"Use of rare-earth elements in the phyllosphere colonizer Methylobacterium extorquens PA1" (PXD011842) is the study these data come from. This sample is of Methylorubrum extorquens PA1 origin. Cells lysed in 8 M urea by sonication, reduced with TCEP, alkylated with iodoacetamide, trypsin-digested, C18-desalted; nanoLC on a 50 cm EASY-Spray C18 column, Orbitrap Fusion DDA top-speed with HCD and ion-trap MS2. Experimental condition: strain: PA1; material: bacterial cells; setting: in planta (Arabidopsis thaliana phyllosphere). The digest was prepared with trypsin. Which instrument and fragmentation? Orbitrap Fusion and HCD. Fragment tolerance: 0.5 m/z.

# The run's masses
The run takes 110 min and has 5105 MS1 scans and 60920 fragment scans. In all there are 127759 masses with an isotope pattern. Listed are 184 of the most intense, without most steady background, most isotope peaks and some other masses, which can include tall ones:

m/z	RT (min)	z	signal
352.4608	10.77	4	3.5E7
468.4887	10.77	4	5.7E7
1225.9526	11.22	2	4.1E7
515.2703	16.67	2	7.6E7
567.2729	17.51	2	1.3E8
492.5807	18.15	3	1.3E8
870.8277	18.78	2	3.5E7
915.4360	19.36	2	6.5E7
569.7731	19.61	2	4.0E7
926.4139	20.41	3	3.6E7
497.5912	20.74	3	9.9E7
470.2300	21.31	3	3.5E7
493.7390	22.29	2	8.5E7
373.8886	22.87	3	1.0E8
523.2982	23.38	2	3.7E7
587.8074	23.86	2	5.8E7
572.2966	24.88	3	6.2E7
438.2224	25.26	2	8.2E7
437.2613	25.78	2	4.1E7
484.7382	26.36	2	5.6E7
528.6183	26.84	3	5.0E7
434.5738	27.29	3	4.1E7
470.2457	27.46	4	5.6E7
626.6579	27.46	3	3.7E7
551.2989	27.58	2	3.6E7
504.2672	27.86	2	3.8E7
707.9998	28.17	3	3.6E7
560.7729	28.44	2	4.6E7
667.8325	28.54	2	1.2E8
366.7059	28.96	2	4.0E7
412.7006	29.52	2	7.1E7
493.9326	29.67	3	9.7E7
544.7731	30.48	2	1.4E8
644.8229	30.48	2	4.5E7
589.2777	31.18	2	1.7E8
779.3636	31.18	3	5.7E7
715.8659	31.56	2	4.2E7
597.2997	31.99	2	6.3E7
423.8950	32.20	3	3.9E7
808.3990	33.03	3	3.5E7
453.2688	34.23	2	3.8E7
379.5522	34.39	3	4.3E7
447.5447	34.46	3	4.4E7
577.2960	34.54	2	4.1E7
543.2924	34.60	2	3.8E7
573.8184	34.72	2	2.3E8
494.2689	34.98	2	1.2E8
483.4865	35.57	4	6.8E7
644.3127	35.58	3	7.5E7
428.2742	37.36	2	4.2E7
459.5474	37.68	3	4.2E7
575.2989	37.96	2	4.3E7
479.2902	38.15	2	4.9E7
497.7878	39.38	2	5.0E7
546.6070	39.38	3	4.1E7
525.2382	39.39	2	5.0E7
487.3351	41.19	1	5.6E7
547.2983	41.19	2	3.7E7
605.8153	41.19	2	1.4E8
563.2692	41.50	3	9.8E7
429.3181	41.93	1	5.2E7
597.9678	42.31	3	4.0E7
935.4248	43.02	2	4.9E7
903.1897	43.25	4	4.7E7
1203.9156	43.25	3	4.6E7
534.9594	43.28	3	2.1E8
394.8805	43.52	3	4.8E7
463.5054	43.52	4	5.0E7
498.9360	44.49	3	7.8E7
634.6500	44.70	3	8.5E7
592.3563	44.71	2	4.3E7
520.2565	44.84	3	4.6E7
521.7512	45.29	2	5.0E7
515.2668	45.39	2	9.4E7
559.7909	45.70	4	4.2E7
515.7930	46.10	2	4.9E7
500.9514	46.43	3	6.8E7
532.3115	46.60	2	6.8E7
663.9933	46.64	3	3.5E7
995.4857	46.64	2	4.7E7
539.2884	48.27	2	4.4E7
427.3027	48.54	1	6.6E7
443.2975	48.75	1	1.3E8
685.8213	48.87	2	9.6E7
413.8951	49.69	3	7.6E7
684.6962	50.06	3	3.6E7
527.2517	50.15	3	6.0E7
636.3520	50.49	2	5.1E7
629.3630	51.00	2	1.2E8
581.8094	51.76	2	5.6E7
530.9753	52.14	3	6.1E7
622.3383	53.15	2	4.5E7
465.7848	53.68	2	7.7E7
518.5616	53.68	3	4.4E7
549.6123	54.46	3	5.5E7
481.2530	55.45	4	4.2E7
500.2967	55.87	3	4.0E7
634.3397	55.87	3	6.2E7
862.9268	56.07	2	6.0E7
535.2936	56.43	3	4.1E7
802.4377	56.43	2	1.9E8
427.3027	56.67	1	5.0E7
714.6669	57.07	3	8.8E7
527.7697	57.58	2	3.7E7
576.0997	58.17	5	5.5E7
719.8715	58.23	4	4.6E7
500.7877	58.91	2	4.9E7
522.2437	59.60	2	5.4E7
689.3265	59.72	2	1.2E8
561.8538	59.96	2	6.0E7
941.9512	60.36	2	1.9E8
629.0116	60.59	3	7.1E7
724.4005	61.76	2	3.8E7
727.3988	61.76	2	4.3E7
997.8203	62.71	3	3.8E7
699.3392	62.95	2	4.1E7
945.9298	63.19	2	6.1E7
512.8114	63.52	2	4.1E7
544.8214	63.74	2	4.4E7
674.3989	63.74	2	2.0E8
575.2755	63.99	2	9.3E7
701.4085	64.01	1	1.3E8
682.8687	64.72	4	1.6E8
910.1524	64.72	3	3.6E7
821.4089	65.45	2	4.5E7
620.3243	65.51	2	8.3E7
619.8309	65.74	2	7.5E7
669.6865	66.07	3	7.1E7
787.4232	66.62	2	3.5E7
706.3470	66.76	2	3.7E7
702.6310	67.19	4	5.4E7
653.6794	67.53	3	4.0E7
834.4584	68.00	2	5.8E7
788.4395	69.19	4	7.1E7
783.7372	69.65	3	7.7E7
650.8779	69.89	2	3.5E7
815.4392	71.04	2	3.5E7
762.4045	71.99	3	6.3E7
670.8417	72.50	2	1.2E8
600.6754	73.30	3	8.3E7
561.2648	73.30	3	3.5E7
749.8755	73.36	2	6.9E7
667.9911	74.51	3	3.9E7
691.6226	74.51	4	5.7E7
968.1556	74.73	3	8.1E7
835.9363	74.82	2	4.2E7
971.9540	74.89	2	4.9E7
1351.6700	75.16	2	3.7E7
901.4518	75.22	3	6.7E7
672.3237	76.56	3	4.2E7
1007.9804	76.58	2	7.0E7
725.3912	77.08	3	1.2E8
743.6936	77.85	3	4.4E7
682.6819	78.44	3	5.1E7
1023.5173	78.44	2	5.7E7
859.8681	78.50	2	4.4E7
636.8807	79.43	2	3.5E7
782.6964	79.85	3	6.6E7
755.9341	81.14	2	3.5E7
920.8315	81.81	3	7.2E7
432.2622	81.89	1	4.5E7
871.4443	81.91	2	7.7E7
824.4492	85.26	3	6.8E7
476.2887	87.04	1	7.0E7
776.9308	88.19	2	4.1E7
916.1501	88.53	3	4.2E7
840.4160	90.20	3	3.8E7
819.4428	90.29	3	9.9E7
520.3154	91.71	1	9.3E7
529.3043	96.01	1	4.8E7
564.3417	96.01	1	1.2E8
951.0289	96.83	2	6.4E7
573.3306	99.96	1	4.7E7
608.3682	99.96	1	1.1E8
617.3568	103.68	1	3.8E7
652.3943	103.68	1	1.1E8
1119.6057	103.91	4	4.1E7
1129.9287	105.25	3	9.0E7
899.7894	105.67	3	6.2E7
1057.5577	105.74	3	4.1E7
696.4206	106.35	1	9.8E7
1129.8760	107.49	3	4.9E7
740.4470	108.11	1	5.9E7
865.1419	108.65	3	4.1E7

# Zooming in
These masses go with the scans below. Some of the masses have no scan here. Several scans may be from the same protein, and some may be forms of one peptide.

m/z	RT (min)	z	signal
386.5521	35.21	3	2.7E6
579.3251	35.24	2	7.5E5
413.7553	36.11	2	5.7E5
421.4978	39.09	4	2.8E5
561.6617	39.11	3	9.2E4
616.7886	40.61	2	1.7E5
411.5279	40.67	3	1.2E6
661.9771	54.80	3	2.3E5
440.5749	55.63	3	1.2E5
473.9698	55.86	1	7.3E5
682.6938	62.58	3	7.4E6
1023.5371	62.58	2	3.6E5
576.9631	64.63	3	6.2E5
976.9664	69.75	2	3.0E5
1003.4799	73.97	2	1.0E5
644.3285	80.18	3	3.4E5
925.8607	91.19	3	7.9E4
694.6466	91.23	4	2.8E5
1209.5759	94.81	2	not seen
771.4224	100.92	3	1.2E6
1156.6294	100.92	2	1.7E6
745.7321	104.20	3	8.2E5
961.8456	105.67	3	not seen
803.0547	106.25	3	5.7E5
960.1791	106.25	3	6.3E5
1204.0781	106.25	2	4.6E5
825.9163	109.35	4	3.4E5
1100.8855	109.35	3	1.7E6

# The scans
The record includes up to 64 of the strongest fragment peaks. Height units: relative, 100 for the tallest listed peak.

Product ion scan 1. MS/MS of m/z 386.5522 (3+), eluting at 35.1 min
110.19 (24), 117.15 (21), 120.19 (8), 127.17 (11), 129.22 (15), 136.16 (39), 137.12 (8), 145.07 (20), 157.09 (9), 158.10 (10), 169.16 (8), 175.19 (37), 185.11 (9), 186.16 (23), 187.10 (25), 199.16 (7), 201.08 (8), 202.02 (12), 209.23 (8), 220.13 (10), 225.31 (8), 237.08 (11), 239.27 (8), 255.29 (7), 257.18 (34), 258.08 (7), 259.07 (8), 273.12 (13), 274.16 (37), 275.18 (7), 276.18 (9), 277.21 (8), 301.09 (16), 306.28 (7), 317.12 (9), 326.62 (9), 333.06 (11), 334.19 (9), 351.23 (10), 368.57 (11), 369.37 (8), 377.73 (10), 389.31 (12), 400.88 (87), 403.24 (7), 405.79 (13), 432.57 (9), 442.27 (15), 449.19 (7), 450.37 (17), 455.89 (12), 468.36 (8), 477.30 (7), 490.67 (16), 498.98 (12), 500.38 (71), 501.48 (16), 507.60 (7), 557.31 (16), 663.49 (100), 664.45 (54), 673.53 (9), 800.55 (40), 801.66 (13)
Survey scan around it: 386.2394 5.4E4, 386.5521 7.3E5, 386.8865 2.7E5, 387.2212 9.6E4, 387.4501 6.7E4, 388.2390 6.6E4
Ion assignments: {"175.19": "y1 +R", "274.16": "y2 +V", "500.38": "y4 +LL", "663.49": "y5 +Y", "800.55": "y6 +H", "400.88": "y6^2+", "450.37": "y7^2+ +V", "507.60": "y8^2+ +N", "145.07": "b2 +GS", "259.07": "b3 +N", "158.10": "y1-NH3", "257.18": "y2-NH3", "477.30": "b5-H2O", "239.27": "b5-H2O^2+", "117.15": "a2", "110.19": "H immonium", "136.16": "Y immonium", "501.48": "y4 isotope", "664.45": "y5 isotope", "801.66": "y6 isotope"}
Proposed peptides: {"GSNVHYLLVR": "99%"}
Protein: Putative aliphatic sulfonates-binding protein (Mchl_3718, B7KX12, Methylorubrum extorquens)

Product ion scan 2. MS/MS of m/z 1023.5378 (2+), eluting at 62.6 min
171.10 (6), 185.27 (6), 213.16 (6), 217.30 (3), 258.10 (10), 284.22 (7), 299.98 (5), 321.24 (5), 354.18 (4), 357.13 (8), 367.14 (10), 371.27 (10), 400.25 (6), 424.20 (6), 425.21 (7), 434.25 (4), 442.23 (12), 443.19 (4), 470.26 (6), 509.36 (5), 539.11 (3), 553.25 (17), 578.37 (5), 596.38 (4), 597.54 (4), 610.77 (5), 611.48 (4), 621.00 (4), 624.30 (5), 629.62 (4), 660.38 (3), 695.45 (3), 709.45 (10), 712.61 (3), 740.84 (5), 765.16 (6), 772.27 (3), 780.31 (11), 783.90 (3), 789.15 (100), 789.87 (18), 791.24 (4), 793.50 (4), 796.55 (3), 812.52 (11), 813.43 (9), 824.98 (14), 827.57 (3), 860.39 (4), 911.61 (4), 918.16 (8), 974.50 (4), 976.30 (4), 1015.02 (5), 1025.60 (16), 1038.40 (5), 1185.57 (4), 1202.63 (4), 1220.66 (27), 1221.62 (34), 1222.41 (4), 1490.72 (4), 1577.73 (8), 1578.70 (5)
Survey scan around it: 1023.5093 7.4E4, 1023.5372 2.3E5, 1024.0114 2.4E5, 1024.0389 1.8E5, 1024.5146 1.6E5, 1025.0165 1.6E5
Ion assignments: {"321.24": "y3 +SSK", "434.25": "y4 +L", "597.54": "y5 +Y", "1220.66": "y10", "610.77": "y10^2+", "660.38": "y11^2+ +V", "213.16": "b2 +VL", "284.22": "b3 +A", "553.25": "y9-H2O^2+", "1202.63": "y10-H2O", "596.38": "b7-H2O", "709.45": "b8-H2O", "185.27": "a2", "371.27": "a4"}
Proposed peptides: {"VLADGTGLVPNHQFYLSSK": "90%"}
Protein: Putative aliphatic sulfonates-binding protein (Mchl_3718, B7KX12, Methylorubrum extorquens)

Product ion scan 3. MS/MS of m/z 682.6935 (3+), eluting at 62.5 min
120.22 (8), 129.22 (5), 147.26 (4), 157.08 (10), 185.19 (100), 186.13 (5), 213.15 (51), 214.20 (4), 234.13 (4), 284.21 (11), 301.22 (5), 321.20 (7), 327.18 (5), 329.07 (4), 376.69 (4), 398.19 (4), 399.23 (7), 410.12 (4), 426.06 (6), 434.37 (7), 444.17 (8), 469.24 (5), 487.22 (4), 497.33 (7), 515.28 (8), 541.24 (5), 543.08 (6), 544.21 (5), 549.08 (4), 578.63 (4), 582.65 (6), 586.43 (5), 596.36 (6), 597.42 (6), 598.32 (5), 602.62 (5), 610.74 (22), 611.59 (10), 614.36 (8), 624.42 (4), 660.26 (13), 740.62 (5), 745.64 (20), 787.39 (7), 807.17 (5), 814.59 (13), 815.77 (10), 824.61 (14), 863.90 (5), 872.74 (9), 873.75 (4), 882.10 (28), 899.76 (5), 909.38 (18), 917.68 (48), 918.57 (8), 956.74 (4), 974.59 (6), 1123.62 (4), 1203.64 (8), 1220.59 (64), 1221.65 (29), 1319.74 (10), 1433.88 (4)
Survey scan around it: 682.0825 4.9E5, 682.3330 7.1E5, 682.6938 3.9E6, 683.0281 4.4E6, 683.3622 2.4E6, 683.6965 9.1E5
The same neutral mass as scan 2, at another charge and at about the same time. Recurring here: that scan's b2, b3, y3, y4, y5, y10, y10^2+ and y11^2+.
Ion assignments: {"147.26": "y1 +K", "234.13": "y2 +S", "321.20": "y3 +S", "434.37": "y4 +L", "597.42": "y5 +Y", "1123.62": "y9", "1220.59": "y10 +P", "610.74": "y10^2+", "1319.74": "y11 +V", "660.26": "y11^2+", "745.64": "y13^2+ +GL", "824.61": "y15^2+ +GT", "882.10": "y16^2+ +D", "917.68": "y17^2+ +A", "213.15": "b2 +VL", "284.21": "b3 +A", "399.23": "b4 +D", "614.36": "b7 +GTG", "807.17": "b15^2+", "1203.64": "y10-NH3", "596.36": "b7-H2O", "185.19": "a2", "120.22": "F immonium", "1221.65": "y10 isotope"}
Proposed peptides: {"VLADGTGLVPNHQFYLSSK": "99%"}
Protein: Putative aliphatic sulfonates-binding protein (Mchl_3718, B7KX12, Methylorubrum extorquens)

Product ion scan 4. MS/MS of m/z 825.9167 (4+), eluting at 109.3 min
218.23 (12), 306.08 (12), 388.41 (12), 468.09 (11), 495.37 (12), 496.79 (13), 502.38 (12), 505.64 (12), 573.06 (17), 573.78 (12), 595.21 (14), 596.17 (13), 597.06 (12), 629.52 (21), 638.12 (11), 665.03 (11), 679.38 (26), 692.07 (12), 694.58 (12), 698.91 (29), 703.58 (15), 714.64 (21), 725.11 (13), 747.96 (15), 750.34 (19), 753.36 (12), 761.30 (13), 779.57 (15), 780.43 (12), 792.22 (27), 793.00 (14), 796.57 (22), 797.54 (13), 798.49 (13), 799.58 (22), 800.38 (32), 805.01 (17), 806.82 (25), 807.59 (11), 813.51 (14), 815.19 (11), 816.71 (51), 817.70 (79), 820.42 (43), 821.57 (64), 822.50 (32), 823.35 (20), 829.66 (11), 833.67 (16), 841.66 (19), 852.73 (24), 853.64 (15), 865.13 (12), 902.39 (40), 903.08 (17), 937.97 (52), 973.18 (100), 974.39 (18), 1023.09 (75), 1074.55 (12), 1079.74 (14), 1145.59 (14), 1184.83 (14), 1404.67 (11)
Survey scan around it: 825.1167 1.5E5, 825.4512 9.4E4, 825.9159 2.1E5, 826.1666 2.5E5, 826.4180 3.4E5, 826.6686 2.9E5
Ion assignments: {"218.23": "y2 +AK", "388.41": "y4 +AV", "1404.67": "y13", "852.73": "y16^2+ +AEV", "902.39": "y17^2+ +V", "937.97": "y18^2+ +A", "973.18": "y19^2+ +A", "306.08": "b3 +SFA", "750.34": "b16^2+", "799.58": "b17^2+ +V", "821.57": "parent-H2O^4+"}
Proposed peptides: {"SFAAENGPALDAIVAAVAEVDAWAKDNTDAVAK": "90%"}
Protein: Putative aliphatic sulfonates-binding protein (Mchl_3718, B7KX12, Methylorubrum extorquens)

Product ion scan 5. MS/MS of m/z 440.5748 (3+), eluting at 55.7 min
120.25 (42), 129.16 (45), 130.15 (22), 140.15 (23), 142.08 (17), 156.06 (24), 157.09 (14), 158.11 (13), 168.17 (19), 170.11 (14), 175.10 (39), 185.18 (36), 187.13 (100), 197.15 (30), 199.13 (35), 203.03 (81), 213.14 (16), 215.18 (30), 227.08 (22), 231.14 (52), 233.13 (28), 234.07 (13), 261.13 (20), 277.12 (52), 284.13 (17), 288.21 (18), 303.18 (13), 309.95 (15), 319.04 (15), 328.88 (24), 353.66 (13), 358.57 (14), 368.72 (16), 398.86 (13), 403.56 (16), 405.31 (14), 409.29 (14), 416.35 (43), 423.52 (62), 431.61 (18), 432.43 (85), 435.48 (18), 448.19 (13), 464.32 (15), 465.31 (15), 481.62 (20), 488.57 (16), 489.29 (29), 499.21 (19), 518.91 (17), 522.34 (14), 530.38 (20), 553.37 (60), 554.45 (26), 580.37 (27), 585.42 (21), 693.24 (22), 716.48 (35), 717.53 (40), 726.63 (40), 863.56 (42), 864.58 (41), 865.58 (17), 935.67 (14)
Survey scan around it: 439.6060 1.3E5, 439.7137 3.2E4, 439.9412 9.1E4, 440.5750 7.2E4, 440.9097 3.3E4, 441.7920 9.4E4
Ion assignments: {"175.10": "y1 +R", "303.18": "y2 +Q", "416.35": "y3 +L", "553.37": "y4 +H", "716.48": "y5 +Y", "863.56": "y6 +F", "432.43": "y6^2+", "231.14": "b2 +TE", "213.14": "b2-H2O", "120.25": "F immonium", "554.45": "y4 isotope"}
Proposed peptides: {"TEILFYHLQR": "99%"}
Protein: DNA polymerase III subunit chi (KEC54_26640, A0AAX3WE36, Methylorubrum extorquens)

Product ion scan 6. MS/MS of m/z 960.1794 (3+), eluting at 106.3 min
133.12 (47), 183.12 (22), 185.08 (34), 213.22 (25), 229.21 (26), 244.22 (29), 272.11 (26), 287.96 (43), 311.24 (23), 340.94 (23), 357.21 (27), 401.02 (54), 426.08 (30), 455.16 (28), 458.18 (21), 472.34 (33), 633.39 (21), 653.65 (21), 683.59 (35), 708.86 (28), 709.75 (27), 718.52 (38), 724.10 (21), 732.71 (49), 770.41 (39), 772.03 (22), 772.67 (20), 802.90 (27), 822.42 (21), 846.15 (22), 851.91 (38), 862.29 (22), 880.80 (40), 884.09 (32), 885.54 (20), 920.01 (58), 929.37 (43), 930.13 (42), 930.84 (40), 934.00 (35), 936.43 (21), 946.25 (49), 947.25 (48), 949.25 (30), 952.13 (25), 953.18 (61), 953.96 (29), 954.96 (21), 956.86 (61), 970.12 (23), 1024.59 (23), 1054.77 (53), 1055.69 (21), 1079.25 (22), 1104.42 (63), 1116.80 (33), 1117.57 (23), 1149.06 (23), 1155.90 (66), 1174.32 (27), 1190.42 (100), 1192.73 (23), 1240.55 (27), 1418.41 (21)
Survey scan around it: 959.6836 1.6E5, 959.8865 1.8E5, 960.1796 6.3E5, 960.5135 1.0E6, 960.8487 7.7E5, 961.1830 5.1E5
Ion assignments: {"244.22": "y2 +PK", "357.21": "y3 +L", "732.71": "y6 +FVE", "1116.80": "y10", "1054.77": "y20^2+", "1104.42": "y21^2+ +V", "770.41": "y22^3+ +T", "1190.42": "y23^2+ +A", "229.21": "b2 +LD", "1024.59": "b21^2+ or b11-H2O"}
Proposed peptides: {"LDGDVATVGITAHAAEQLGDLVFVELPK": "90%"}
Protein: Glycine cleavage system H protein (gcvH, A9W103, Methylorubrum extorquens)

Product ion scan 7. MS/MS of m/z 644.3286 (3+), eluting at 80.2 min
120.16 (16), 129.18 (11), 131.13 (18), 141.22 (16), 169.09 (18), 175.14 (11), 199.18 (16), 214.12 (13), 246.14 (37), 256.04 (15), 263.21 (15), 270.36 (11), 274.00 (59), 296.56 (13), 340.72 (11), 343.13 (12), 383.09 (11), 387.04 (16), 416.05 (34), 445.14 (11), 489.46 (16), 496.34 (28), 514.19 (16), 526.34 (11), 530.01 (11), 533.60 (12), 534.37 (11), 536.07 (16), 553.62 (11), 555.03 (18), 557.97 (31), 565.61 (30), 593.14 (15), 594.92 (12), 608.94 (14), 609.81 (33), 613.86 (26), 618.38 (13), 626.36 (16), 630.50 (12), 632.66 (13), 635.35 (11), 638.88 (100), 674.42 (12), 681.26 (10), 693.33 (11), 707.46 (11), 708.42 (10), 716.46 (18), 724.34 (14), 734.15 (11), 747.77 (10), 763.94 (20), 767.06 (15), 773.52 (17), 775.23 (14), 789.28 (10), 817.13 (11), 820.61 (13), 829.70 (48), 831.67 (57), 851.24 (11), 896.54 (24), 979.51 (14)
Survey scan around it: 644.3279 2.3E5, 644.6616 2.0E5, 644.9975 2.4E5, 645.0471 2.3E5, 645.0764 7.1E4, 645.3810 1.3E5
Ion assignments: {"175.14": "y1 +R", "246.14": "y2 +A", "383.09": "y3 +H", "496.34": "y4 +L", "896.54": "y8", "716.46": "y13^2+", "829.70": "y15^2+ +IL", "274.00": "b2 +IC[Carbamidomethyl]", "387.04": "b3 +I", "626.36": "b11^2+", "775.23": "b14^2+ +ALL", "256.04": "b2-H2O", "120.16": "F immonium"}
Proposed peptides: {"IC[Carbamidomethyl]ILFDGTDTDALLHAR": "99%"}
Protein: DNA polymerase III subunit chi (KEC54_26640, A0AAX3WE36, Methylorubrum extorquens)

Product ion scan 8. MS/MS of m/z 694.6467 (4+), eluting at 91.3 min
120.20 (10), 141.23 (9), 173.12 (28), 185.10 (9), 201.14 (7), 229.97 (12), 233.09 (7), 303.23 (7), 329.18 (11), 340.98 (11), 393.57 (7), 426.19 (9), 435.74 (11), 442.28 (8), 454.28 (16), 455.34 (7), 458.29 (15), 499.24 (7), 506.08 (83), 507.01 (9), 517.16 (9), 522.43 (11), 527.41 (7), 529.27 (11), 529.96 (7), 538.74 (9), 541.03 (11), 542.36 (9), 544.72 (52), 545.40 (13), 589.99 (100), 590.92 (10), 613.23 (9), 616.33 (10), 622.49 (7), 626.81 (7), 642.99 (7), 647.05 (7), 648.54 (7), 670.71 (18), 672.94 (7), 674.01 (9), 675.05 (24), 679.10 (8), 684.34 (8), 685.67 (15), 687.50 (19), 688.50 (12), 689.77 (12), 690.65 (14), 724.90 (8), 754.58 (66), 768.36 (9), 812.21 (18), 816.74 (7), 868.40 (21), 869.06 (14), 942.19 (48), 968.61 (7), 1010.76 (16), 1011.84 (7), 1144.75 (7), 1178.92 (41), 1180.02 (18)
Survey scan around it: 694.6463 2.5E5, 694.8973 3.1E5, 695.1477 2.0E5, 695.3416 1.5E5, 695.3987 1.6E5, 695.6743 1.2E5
Ion assignments: {"1010.76": "y9", "506.08": "y9^2+", "1178.92": "y11 +PA", "589.99": "y11^2+", "675.05": "y13^2+ +GI", "724.90": "y14^2+ +V", "768.36": "y15^2+ +S", "816.74": "y16^2+ +P", "544.72": "y16^3+", "229.97": "b2 +DN", "517.16": "b5 +TDA", "616.33": "b6 +V", "529.27": "b10^2+", "1144.75": "b11 +S", "499.24": "b5-H2O", "687.50": "y6 or b7", "1011.84": "y9 isotope", "1180.02": "y11 isotope"}
Proposed peptides: {"DNTDAVAKELSPSVGIPAPILSIALKR": "99%"}
Protein: Putative aliphatic sulfonates-binding protein (Mchl_3718, B7KX12, Methylorubrum extorquens)

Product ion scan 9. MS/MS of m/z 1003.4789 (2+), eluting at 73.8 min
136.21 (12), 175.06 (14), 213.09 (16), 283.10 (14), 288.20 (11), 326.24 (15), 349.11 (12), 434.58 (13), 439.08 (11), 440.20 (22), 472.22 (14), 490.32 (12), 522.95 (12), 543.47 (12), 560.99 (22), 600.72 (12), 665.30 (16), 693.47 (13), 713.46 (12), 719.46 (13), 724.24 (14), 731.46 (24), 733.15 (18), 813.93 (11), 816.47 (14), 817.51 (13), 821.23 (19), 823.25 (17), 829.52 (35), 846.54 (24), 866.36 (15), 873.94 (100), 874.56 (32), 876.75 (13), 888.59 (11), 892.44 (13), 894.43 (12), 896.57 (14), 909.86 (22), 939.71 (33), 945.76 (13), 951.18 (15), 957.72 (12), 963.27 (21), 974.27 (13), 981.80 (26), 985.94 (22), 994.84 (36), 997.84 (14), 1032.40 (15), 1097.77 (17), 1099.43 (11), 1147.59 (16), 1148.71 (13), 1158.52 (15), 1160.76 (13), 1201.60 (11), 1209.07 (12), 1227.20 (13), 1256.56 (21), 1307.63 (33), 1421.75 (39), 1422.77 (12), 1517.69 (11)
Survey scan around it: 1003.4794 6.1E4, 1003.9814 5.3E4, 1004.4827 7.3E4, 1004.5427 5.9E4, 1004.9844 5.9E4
Ion assignments: {"175.06": "y1 +R", "288.20": "y2 +I", "490.32": "y4 +AM", "731.46": "y7 +AAV", "846.54": "y8 +D", "1147.59": "y11 +DSV", "1307.63": "y12 +C[Carbamidomethyl]", "1421.75": "y13 +N", "873.94": "y16^2+ +PDL", "939.71": "y17^2+ +M", "472.22": "b4", "713.46": "y7-H2O", "829.52": "y8-NH3", "994.84": "parent-H2O^2+", "1148.71": "y11 isotope", "1422.77": "y13 isotope"}
Proposed peptides: {"KMPDLNC[Carbamidomethyl]DSVDAAVAMIR": "99%"}
Protein: Large ribosomal subunit protein uL11 (rplK, A9W8M0, Methylorubrum extorquens)

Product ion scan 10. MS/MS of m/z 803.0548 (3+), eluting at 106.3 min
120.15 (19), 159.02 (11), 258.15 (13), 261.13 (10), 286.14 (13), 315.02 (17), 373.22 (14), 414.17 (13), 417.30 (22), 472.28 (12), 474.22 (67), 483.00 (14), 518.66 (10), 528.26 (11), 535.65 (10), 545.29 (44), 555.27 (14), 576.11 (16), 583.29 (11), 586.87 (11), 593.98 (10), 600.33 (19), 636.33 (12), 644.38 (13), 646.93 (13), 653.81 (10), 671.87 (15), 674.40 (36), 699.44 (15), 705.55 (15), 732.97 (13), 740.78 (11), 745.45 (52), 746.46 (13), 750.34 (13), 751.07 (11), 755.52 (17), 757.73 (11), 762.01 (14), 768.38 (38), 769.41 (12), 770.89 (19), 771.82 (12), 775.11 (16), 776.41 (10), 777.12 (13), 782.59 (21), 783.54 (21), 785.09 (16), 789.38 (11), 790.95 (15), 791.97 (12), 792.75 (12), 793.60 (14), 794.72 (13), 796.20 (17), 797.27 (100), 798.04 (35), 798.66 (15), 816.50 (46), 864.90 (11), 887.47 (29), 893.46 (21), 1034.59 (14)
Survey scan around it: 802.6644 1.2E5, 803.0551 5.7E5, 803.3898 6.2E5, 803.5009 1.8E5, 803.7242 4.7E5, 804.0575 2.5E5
Ion assignments: {"417.30": "y4", "474.22": "y5 +G", "545.29": "y6 +A", "674.40": "y7 +E", "745.45": "y8 +A", "373.22": "y8^2+", "816.50": "y9 +A", "887.47": "y10 +A", "1034.59": "y11 +F", "705.55": "y14^2+ +DPY", "798.66": "y15^2+ +W", "414.17": "b5", "600.33": "b6 +W", "699.44": "b7 +V", "797.27": "parent-H2O^3+", "120.15": "F immonium", "159.02": "W immonium", "746.46": "y8 isotope"}
Proposed peptides: {"GAVDAWVIWDPYFAAAEAGGNAR": "99%"}
Protein: Putative aliphatic sulfonates-binding protein (Mchl_3718, B7KX12, Methylorubrum extorquens)

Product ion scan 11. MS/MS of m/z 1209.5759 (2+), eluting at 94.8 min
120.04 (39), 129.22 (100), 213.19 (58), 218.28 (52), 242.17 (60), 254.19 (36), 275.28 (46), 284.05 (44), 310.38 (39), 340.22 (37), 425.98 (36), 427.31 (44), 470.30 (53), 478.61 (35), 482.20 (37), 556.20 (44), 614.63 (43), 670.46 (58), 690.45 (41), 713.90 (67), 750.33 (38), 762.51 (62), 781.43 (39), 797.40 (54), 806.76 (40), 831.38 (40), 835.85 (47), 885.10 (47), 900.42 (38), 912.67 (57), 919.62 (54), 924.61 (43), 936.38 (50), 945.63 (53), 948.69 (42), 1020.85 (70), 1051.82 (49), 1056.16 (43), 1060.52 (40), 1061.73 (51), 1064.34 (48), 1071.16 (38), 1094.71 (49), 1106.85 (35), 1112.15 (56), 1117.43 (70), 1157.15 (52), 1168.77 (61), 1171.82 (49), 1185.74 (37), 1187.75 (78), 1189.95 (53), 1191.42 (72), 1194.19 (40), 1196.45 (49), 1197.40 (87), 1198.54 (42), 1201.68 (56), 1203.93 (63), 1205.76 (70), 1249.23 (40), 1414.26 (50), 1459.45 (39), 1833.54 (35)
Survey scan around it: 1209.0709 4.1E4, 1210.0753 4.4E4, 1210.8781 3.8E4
Ion assignments: {"218.28": "y2 +AK", "670.46": "y6", "1187.75": "y11", "242.17": "b2 +LK", "470.30": "b4 +LD", "945.63": "b9", "1060.52": "b10 +D", "1117.43": "b11 +G", "129.22": "y1-H2O", "797.40": "b8-NH3", "120.04": "F immonium"}
Proposed peptides: {"LKLDDASAMDGLMDEAAYAAFAK isolated at M+1": "75%"}
Protein: Glycine cleavage system H protein (gcvH, A9W103, Methylorubrum extorquens), if the peptide is right

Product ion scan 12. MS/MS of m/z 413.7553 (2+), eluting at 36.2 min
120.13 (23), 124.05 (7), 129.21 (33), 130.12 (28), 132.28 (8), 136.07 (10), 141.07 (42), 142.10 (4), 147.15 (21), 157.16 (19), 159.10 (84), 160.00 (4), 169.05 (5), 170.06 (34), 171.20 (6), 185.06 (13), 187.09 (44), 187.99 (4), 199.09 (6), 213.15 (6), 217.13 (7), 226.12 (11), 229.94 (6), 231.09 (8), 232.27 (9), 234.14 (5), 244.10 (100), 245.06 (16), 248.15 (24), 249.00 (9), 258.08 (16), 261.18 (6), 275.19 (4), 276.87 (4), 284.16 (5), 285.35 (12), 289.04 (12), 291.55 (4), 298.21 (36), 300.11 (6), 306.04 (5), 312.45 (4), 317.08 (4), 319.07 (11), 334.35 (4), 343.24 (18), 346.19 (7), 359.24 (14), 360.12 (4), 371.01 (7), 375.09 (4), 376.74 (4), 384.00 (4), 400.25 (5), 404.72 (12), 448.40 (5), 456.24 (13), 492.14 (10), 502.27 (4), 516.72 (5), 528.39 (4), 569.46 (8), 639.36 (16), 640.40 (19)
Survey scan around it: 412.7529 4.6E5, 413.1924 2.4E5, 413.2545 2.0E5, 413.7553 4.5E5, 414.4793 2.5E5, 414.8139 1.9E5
Ion assignments: {"147.15": "y1 +K", "244.10": "y2 +P", "343.24": "y3 +V", "456.24": "y4 +L", "569.46": "y5 +I", "285.35": "y5^2+", "640.40": "y6 +A", "187.09": "b2 +GE", "258.08": "b3 +A", "226.12": "y2-H2O", "169.05": "b2-H2O", "159.10": "a2", "404.72": "parent-H2O^2+"}
Proposed peptides: {"GEAILVPK": "99%"}
Protein: Putative aliphatic sulfonates-binding protein (Mchl_3718, B7KX12, Methylorubrum extorquens)

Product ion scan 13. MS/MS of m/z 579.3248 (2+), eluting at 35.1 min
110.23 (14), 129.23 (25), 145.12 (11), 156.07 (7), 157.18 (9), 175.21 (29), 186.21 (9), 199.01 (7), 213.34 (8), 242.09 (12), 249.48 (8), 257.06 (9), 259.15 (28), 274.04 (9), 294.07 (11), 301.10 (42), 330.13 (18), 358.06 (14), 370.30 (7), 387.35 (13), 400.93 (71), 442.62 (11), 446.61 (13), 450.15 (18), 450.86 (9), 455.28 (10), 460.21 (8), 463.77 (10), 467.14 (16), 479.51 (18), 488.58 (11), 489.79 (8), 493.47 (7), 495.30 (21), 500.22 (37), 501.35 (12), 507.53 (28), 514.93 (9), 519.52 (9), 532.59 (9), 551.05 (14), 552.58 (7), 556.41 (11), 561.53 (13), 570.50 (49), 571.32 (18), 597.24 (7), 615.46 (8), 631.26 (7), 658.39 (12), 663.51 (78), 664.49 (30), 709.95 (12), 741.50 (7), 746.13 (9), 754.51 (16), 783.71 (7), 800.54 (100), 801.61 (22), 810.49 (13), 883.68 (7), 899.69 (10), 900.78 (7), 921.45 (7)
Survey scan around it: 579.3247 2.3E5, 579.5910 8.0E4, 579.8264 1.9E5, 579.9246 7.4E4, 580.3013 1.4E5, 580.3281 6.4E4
The same neutral mass as scan 1, in a different charge state and at about the same time. Shared peaks include scan 1's b2, b3, y1, y4, y5, y6, y6^2+ and y8^2+.
Ion assignments: {"175.21": "y1 +R", "387.35": "y3 +LV", "500.22": "y4 +L", "663.51": "y5 +Y", "800.54": "y6 +H", "400.93": "y6^2+", "899.69": "y7 +V", "507.53": "y8^2+ +N", "551.05": "y9^2+ +S", "145.12": "b2 +GS", "259.15": "b3 +N", "495.30": "b5 +VH", "658.39": "b6 +Y", "157.18": "y1-H2O", "370.30": "y3-NH3", "242.09": "b3-NH3", "754.51": "b7-NH3", "570.50": "parent-H2O^2+", "110.23": "H immonium", "501.35": "y4 isotope", "664.49": "y5 isotope", "801.61": "y6 isotope", "900.78": "y7 isotope"}
Proposed peptides: {"GSNVHYLLVR": "99%"}
Protein: Putative aliphatic sulfonates-binding protein (Mchl_3718, B7KX12, Methylorubrum extorquens)

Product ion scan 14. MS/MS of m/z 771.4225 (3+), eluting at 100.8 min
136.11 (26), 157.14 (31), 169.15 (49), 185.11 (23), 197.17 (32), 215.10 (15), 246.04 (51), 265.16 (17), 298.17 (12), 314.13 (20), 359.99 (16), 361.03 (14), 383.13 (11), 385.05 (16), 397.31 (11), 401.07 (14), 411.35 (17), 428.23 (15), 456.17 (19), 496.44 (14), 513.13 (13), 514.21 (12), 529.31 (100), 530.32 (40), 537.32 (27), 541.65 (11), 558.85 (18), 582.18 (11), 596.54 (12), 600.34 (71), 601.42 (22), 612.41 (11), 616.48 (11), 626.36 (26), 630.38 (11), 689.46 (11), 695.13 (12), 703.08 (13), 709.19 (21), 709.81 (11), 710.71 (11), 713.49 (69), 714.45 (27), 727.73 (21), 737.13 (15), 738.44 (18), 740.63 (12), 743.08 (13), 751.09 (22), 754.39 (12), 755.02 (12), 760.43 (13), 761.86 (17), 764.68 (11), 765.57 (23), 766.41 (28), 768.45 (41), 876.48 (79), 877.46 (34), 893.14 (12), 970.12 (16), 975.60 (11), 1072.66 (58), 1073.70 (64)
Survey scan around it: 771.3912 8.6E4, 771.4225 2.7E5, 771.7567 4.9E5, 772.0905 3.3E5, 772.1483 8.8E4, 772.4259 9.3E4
Ion assignments: {"246.04": "y2 +AR", "529.31": "y5 +PAD", "265.16": "y5^2+", "600.34": "y6 +A", "713.49": "y7 +L", "876.48": "y8 +Y", "975.60": "y9 +V", "1072.66": "y10 +P", "737.13": "y14^2+", "185.11": "b2 +AI", "314.13": "b3 +E", "456.17": "b5 +AA", "626.36": "b7 +GL", "428.23": "a5", "157.14": "a2 or y1-H2O", "765.57": "parent-H2O^3+", "136.11": "Y immonium", "530.32": "y5 isotope", "601.42": "y6 isotope", "714.45": "y7 isotope", "877.46": "y8 isotope"}
Proposed peptides: {"AIEAAGLTLADITPVYLAPADAR": "99%"}
Protein: Putative aliphatic sulfonates-binding protein (Mchl_3718, B7KX12, Methylorubrum extorquens)

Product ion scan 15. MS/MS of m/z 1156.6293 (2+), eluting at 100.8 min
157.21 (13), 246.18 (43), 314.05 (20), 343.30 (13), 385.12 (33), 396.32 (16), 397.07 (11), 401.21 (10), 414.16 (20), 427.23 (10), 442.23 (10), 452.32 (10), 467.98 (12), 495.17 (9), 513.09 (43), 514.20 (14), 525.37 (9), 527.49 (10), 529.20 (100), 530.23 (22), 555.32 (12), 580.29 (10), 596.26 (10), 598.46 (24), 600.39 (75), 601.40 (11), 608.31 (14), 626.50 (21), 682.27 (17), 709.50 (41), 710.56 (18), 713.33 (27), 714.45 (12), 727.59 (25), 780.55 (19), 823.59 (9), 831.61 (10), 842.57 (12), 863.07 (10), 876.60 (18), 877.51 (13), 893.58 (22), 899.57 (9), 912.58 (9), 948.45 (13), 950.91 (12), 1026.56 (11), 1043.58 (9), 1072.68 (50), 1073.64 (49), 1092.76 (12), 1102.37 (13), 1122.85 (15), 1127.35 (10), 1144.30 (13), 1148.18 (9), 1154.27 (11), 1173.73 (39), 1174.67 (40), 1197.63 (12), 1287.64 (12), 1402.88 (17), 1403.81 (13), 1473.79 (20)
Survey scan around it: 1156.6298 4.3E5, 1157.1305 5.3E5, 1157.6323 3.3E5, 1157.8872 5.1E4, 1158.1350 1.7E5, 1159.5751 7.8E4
Same neutral mass as scan 14, in a different charge state and at about the same time. The peaks in common include scan 14's b3, b7, y2, y5, y6, y7, y8 and y10.
Ion assignments: {"246.18": "y2 +AR", "529.20": "y5 +PAD", "600.39": "y6 +A", "713.33": "y7 +L", "876.60": "y8 +Y", "1072.68": "y10 +PV", "1173.73": "y11 +T", "314.05": "b3 +AIE", "385.12": "b4 +A", "513.09": "b6 +AG", "626.50": "b7 +L", "727.59": "b8 +T", "1026.56": "b11 +LAD", "343.30": "y3-H2O", "414.16": "y4-H2O", "495.17": "b6-H2O", "608.31": "b7-H2O", "709.50": "b8-H2O", "893.58": "b10-H2O", "598.46": "a7", "157.21": "a2 or y1-H2O", "514.20": "b6 isotope", "530.23": "y5 isotope", "601.40": "y6 isotope", "710.56": "b8-H2O isotope", "714.45": "y7 isotope"}
Proposed peptides: {"AIEAAGLTLADITPVYLAPADAR": "99%"}
Protein: Putative aliphatic sulfonates-binding protein (Mchl_3718, B7KX12, Methylorubrum extorquens)

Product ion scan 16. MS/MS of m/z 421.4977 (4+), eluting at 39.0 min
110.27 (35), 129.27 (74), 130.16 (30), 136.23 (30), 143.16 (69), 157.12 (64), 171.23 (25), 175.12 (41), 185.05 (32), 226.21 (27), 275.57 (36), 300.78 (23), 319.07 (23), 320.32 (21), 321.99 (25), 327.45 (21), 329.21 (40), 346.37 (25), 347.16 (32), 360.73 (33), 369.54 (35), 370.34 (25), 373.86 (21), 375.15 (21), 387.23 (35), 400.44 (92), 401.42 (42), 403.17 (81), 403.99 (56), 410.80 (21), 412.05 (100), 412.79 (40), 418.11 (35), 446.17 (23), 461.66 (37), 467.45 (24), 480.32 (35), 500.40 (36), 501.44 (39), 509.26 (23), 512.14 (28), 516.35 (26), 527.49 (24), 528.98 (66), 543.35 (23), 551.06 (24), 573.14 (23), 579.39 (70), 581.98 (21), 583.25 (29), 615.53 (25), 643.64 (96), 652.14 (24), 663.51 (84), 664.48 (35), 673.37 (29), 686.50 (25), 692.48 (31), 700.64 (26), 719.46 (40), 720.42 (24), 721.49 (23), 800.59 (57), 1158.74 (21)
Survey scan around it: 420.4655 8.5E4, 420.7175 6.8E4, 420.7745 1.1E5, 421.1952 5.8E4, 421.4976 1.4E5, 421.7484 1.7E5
Compared with scan 13, this peptide measures about 525.33 Da heavier. Shared peaks include that scan's y1, y3, y4, y5, y6 and y9^2+.
Ion assignments: {"175.12": "y1 +R", "387.23": "y3 +LV", "500.40": "y4 +L", "663.51": "y5 +Y", "800.59": "y6 +H", "300.78": "y7^3+ +V", "551.06": "y9^2+ +SN", "579.39": "y10^2+ +G", "643.64": "y11^2+ +K", "700.64": "y12^2+ +N", "467.45": "y12^3+", "528.98": "y14^3+ +AL", "171.23": "b2 +VA", "157.12": "y1-H2O", "509.26": "b5-NH3", "143.16": "a2", "583.25": "b6 or b11-H2O^2+", "110.27": "H immonium", "136.23": "Y immonium", "664.48": "y5 isotope"}
Proposed peptides: {"VALNKGSNVHYLLVR": "99%"}
Protein: Putative aliphatic sulfonates-binding protein (Mchl_3718, B7KX12, Methylorubrum extorquens)

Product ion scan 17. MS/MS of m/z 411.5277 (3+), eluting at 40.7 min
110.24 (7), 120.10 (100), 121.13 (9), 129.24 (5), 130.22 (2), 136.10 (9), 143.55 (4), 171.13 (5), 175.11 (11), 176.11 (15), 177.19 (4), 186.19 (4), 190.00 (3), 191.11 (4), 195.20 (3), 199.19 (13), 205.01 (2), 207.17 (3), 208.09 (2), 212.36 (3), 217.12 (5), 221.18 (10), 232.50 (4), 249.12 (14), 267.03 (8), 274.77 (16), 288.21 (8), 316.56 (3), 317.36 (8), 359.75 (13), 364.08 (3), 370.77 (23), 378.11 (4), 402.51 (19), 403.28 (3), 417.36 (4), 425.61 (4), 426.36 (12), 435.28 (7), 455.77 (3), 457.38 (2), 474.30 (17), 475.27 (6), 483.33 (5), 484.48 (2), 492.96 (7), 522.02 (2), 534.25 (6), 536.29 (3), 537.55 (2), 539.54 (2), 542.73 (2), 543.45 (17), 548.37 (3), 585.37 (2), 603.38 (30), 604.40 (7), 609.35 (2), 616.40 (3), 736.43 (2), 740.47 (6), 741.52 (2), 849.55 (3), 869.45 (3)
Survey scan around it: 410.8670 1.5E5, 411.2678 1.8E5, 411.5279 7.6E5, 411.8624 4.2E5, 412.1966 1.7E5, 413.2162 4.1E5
Ion assignments: {"175.11": "y1 +R", "288.21": "y2 +L", "474.30": "y3 +W", "603.38": "y4 +E", "740.47": "y5 +H", "370.77": "y5^2+", "869.45": "y6 +E", "435.28": "y6^2+", "543.45": "y8^2+ +TD", "249.12": "b2 +FT", "364.08": "b3 +D", "426.36": "y6-H2O^2+", "221.18": "a2", "120.10": "F immonium", "604.40": "y4 isotope", "741.52": "y5 isotope"}
Proposed peptides: {"FTDEHEWLR": "99%"}
Protein: Glycine cleavage system H protein (gcvH, A9W103, Methylorubrum extorquens)

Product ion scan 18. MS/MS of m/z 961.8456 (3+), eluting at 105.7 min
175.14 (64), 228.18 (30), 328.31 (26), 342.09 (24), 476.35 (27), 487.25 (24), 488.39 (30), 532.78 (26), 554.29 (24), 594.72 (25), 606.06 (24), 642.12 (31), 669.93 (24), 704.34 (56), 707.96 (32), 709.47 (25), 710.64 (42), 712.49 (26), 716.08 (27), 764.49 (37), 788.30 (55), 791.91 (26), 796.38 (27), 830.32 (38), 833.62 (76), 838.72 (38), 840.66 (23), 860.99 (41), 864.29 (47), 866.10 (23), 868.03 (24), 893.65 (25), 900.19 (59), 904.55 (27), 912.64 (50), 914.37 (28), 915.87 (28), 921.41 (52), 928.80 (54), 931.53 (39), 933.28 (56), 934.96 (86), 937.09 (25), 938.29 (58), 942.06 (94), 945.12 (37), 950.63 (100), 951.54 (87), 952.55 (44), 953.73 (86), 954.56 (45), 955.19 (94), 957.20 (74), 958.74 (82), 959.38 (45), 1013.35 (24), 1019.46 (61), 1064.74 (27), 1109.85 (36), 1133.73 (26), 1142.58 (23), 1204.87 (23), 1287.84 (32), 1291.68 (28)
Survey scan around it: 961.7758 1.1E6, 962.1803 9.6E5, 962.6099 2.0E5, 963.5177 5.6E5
Ion assignments: {"175.14": "y1 +R", "488.39": "y4 +EAI", "704.34": "y6 +SE", "904.55": "y8 +AE", "1019.46": "y9 +D", "796.38": "y15^2+", "938.29": "y26^3+", "476.35": "b9^2+", "1064.74": "b10 +L", "532.78": "b10^2+", "933.28": "b18^2+"}
Proposed peptides: {"AILKDSPILLLDEATSALDAESEEAIR": "90%"}
Protein: ABC transporter (BK022_10750, A0A1S1P6G6, Methylorubrum extorquens)

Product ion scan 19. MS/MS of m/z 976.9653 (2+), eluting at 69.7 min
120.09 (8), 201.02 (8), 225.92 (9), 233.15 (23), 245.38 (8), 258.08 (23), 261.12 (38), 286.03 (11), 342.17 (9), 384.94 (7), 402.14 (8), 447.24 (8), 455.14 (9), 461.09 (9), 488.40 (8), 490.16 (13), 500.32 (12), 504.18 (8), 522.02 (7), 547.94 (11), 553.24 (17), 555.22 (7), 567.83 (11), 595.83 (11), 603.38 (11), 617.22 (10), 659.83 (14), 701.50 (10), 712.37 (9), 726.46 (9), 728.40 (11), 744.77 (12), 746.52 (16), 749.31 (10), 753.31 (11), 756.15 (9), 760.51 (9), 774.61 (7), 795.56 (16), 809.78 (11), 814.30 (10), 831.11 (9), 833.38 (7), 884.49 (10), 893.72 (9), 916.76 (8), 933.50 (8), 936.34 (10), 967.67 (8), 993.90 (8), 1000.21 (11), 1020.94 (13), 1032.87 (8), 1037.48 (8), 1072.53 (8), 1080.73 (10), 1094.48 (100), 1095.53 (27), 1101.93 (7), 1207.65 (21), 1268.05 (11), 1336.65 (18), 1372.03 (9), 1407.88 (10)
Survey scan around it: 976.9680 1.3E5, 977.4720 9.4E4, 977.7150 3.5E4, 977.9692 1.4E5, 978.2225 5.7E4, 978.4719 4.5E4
Ion assignments: {"553.24": "y4", "753.31": "y6 +AE", "1094.48": "y9 +PED", "547.94": "y9^2+", "1207.65": "y10 +L", "1336.65": "y11 +E", "261.12": "b2 +FL", "617.22": "b6", "746.52": "b7 +E", "342.17": "b3-H2O", "728.40": "b7-H2O", "233.15": "a2", "1095.53": "y9 isotope"}
Proposed peptides: {"FLVEGAELPEDAESYQR": "90%"}
Protein: DNA polymerase III subunit chi (KEC54_26640, A0AAX3WE36, Methylorubrum extorquens)

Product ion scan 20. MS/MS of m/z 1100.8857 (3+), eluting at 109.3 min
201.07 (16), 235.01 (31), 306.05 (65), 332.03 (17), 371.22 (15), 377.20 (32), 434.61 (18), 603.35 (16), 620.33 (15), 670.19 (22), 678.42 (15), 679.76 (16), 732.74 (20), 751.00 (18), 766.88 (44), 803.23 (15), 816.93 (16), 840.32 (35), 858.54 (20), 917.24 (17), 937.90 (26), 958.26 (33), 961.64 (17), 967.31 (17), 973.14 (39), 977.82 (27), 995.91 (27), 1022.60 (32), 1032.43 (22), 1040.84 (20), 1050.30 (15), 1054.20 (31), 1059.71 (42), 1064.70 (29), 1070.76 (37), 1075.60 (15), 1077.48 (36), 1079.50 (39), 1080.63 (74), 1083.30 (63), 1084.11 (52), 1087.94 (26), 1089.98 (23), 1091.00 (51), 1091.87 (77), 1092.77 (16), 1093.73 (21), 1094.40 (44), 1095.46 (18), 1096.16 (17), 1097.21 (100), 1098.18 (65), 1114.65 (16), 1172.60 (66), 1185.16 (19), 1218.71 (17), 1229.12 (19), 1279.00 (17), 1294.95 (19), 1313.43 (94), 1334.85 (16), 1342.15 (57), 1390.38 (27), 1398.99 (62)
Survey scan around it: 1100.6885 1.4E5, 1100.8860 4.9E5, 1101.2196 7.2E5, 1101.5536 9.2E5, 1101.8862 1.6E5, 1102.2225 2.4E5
Same neutral mass as scan 4, in a different charge state and at about the same time. The peaks in common include scan 4's b3, y18^2+ and y19^2+.
Ion assignments: {"961.64": "y9", "1032.43": "y10 +A", "1218.71": "y11 +W", "816.93": "y15^2+", "937.90": "y18^2+ +AVA", "973.14": "y19^2+ +A", "1022.60": "y20^2+ +V", "1079.50": "y21^2+ +I", "1114.65": "y22^2+ +A", "1229.12": "y24^2+ +LD", "235.01": "b2 +SF", "306.05": "b3 +A", "377.20": "b4 +A", "620.33": "b6 +EN", "958.26": "b10", "201.07": "y2-NH3", "371.22": "y4-NH3"}
Proposed peptides: {"SFAAENGPALDAIVAAVAEVDAWAKDNTDAVAK": "90%"}
Protein: Putative aliphatic sulfonates-binding protein (Mchl_3718, B7KX12, Methylorubrum extorquens)

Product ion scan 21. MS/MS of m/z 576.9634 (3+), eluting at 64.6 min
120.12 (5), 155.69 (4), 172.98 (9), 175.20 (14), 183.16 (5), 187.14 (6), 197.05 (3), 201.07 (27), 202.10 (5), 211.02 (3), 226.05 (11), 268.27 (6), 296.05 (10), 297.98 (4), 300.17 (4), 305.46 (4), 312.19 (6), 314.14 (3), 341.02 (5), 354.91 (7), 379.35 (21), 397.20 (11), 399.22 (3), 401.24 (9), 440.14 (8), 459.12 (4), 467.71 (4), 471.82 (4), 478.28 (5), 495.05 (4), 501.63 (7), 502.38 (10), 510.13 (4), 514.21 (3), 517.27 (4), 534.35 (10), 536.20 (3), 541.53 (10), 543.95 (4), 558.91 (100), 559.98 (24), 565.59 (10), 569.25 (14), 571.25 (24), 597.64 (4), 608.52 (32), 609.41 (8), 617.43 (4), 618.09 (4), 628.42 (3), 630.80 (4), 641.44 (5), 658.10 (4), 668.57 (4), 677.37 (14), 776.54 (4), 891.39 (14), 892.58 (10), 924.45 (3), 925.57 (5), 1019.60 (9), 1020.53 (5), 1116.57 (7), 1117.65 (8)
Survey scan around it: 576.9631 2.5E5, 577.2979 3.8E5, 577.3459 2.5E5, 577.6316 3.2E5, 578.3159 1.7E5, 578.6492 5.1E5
Ion assignments: {"175.20": "y1 +R", "312.19": "y2 +H", "677.37": "y5 +SMF", "776.54": "y6 +V", "891.39": "y7 +D", "1019.60": "y8 +Q", "1116.57": "y9 +P", "558.91": "y9^2+", "608.52": "y10^2+ +V", "658.10": "y11^2+ +V", "534.35": "y14^3+ +AIT", "201.07": "b2 +EA", "314.14": "b3 +I", "514.21": "b5 +TV", "183.16": "b2-H2O", "397.20": "b4-H2O", "172.98": "a2", "296.05": "b3-H2O or y4^2+", "571.25": "parent-H2O^3+", "120.12": "F immonium", "892.58": "y7 isotope", "1020.53": "y8 isotope"}
Proposed peptides: {"EAITVVPQDVSMFHR": "99%"}
Protein: ABC transporter (BK022_10750, A0A1S1P6G6, Methylorubrum extorquens)

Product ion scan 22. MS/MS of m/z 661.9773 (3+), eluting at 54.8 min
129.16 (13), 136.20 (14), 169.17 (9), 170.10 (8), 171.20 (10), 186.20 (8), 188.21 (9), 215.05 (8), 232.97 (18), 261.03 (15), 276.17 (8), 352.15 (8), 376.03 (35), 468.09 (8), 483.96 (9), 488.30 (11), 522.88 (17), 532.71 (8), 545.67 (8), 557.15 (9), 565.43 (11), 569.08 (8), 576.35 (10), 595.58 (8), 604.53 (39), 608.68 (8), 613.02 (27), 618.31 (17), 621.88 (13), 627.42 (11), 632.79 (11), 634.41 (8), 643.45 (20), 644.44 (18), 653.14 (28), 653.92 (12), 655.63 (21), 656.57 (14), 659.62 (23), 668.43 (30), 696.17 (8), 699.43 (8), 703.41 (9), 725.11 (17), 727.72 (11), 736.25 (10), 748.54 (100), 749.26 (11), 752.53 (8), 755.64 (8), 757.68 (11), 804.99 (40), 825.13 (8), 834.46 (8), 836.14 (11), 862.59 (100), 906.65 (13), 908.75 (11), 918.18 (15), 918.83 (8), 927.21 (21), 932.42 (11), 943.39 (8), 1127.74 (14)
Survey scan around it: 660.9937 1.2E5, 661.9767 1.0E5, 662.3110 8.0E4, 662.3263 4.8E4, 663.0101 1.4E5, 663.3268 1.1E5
Ion assignments: {"703.41": "y7", "522.88": "y10^2+ +ANR", "604.53": "y11^2+ +Y", "668.43": "y12^2+ +Q", "748.54": "y13^2+ +C[Carbamidomethyl]", "804.99": "y14^2+ +L", "862.59": "y15^2+ +D", "927.21": "y16^2+ +E", "261.03": "b2 +ME", "376.03": "b3 +D", "215.05": "y2-NH3", "232.97": "a2", "749.26": "a6", "136.20": "Y immonium"}
Proposed peptides: {"MEDLC[Carbamidomethyl]QYANRPGAFVGR": "99%"}
Protein: ABC transporter (BK022_10750, A0A1S1P6G6, Methylorubrum extorquens)

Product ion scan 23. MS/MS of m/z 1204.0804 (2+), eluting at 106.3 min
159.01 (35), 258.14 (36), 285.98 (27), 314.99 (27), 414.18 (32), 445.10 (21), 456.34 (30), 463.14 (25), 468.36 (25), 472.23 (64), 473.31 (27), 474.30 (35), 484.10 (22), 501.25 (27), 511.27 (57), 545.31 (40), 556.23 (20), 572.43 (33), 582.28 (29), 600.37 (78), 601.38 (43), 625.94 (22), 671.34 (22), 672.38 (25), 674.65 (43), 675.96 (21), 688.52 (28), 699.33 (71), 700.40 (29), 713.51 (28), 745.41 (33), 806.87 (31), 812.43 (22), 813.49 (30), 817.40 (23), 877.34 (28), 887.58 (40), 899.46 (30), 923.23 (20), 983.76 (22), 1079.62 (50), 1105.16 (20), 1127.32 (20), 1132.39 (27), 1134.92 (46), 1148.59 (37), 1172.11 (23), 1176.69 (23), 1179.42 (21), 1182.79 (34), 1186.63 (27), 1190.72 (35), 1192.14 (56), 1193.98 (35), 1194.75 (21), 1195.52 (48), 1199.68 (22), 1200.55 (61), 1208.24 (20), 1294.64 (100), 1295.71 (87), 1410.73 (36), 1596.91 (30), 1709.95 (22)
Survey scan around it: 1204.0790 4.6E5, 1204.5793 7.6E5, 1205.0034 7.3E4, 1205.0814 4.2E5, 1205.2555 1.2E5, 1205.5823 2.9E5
The same neutral mass as scan 10, at another charge and at about the same time. The peaks in common include scan 10's b5, b6, b7, y5, y6, y8 and y10.
Ion assignments: {"474.30": "y5", "545.31": "y6 +A", "745.41": "y8 +AE", "887.58": "y10 +AA", "1294.64": "y13 +PYF", "414.18": "b5", "600.37": "b6 +W", "699.33": "b7 +V", "812.43": "b8 +I", "456.34": "y5-H2O", "582.28": "b6-H2O", "671.34": "a7", "1195.52": "parent-H2O^2+", "159.01": "W immonium", "700.40": "b7 isotope", "1295.71": "y13 isotope"}
Proposed peptides: {"GAVDAWVIWDPYFAAAEAGGNAR": "90%"}
Protein: Putative aliphatic sulfonates-binding protein (Mchl_3718, B7KX12, Methylorubrum extorquens)

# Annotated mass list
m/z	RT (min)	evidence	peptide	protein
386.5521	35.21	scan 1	GSNVHYLLVR	Putative aliphatic sulfonates-binding protein (B7KX12)
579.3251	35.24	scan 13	GSNVHYLLVR	Putative aliphatic sulfonates-binding protein (B7KX12)
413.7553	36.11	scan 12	GEAILVPK	Putative aliphatic sulfonates-binding protein (B7KX12)
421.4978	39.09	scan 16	VALNKGSNVHYLLVR	Putative aliphatic sulfonates-binding protein (B7KX12)
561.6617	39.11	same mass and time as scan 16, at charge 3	VALNKGSNVHYLLVR	Putative aliphatic sulfonates-binding protein (B7KX12)
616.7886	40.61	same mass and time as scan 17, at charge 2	FTDEHEWLR	gcvH
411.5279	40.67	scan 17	FTDEHEWLR	gcvH
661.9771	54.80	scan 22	MEDLC[Carbamidomethyl]QYANRPGAFVGR	ABC transporter (A0A1S1P6G6)
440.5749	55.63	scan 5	TEILFYHLQR	DNA polymerase III subunit chi (A0AAX3WE36)
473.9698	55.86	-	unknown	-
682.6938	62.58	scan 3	VLADGTGLVPNHQFYLSSK	Putative aliphatic sulfonates-binding protein (B7KX12)
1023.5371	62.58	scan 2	VLADGTGLVPNHQFYLSSK	Putative aliphatic sulfonates-binding protein (B7KX12)
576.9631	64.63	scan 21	EAITVVPQDVSMFHR	ABC transporter (A0A1S1P6G6)
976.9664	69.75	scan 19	FLVEGAELPEDAESYQR	DNA polymerase III subunit chi (A0AAX3WE36)
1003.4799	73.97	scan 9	KMPDLNC[Carbamidomethyl]DSVDAAVAMIR	rplK
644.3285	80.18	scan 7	IC[Carbamidomethyl]ILFDGTDTDALLHAR	DNA polymerase III subunit chi (A0AAX3WE36)
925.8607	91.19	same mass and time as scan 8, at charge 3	DNTDAVAKELSPSVGIPAPILSIALKR	Putative aliphatic sulfonates-binding protein (B7KX12)
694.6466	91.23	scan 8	DNTDAVAKELSPSVGIPAPILSIALKR	Putative aliphatic sulfonates-binding protein (B7KX12)
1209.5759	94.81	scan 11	LKLDDASAMDGLMDEAAYAAFAK isolated at M+1 (uncertain)	gcvH, if the peptide is right
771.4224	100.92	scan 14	AIEAAGLTLADITPVYLAPADAR	Putative aliphatic sulfonates-binding protein (B7KX12)
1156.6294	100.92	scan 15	AIEAAGLTLADITPVYLAPADAR	Putative aliphatic sulfonates-binding protein (B7KX12)
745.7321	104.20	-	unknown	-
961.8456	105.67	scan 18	AILKDSPILLLDEATSALDAESEEAIR	ABC transporter (A0A1S1P6G6)
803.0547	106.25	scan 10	GAVDAWVIWDPYFAAAEAGGNAR	Putative aliphatic sulfonates-binding protein (B7KX12)
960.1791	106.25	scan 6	LDGDVATVGITAHAAEQLGDLVFVELPK	gcvH
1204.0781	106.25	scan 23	GAVDAWVIWDPYFAAAEAGGNAR	Putative aliphatic sulfonates-binding protein (B7KX12)
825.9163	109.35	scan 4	SFAAENGPALDAIVAAVAEVDAWAKDNTDAVAK	Putative aliphatic sulfonates-binding protein (B7KX12)
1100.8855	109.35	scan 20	SFAAENGPALDAIVAAVAEVDAWAKDNTDAVAK	Putative aliphatic sulfonates-binding protein (B7KX12)

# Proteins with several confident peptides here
- Scans 1, 2, 3, 4, 8, 10, 12, 13, 14, 15, 16, 20 and 23: 8 peptides of Putative aliphatic sulfonates-binding protein (Mchl_3718, B7KX12, Methylorubrum extorquens). These scans cover residues 122-129, 144-181 and 187-280 of its 324 residues.
- Scans 5, 7 and 19: 3 peptides of DNA polymerase III subunit chi (KEC54_26640, A0AAX3WE36, Methylorubrum extorquens). These scans cover residues 2-11 and 89-122 of its 150 residues.
- Scans 6 and 17: 2 peptides of Glycine cleavage system H protein (gcvH, A9W103, Methylorubrum extorquens). These scans cover residues 4-40 of its 120 residues. Scan 11 may belong here too.
- Scans 18, 21 and 22: 3 peptides of ABC transporter (BK022_10750, A0A1S1P6G6, Methylorubrum extorquens). These scans cover residues 1-17, 418-432 and 494-520 of its 588 residues.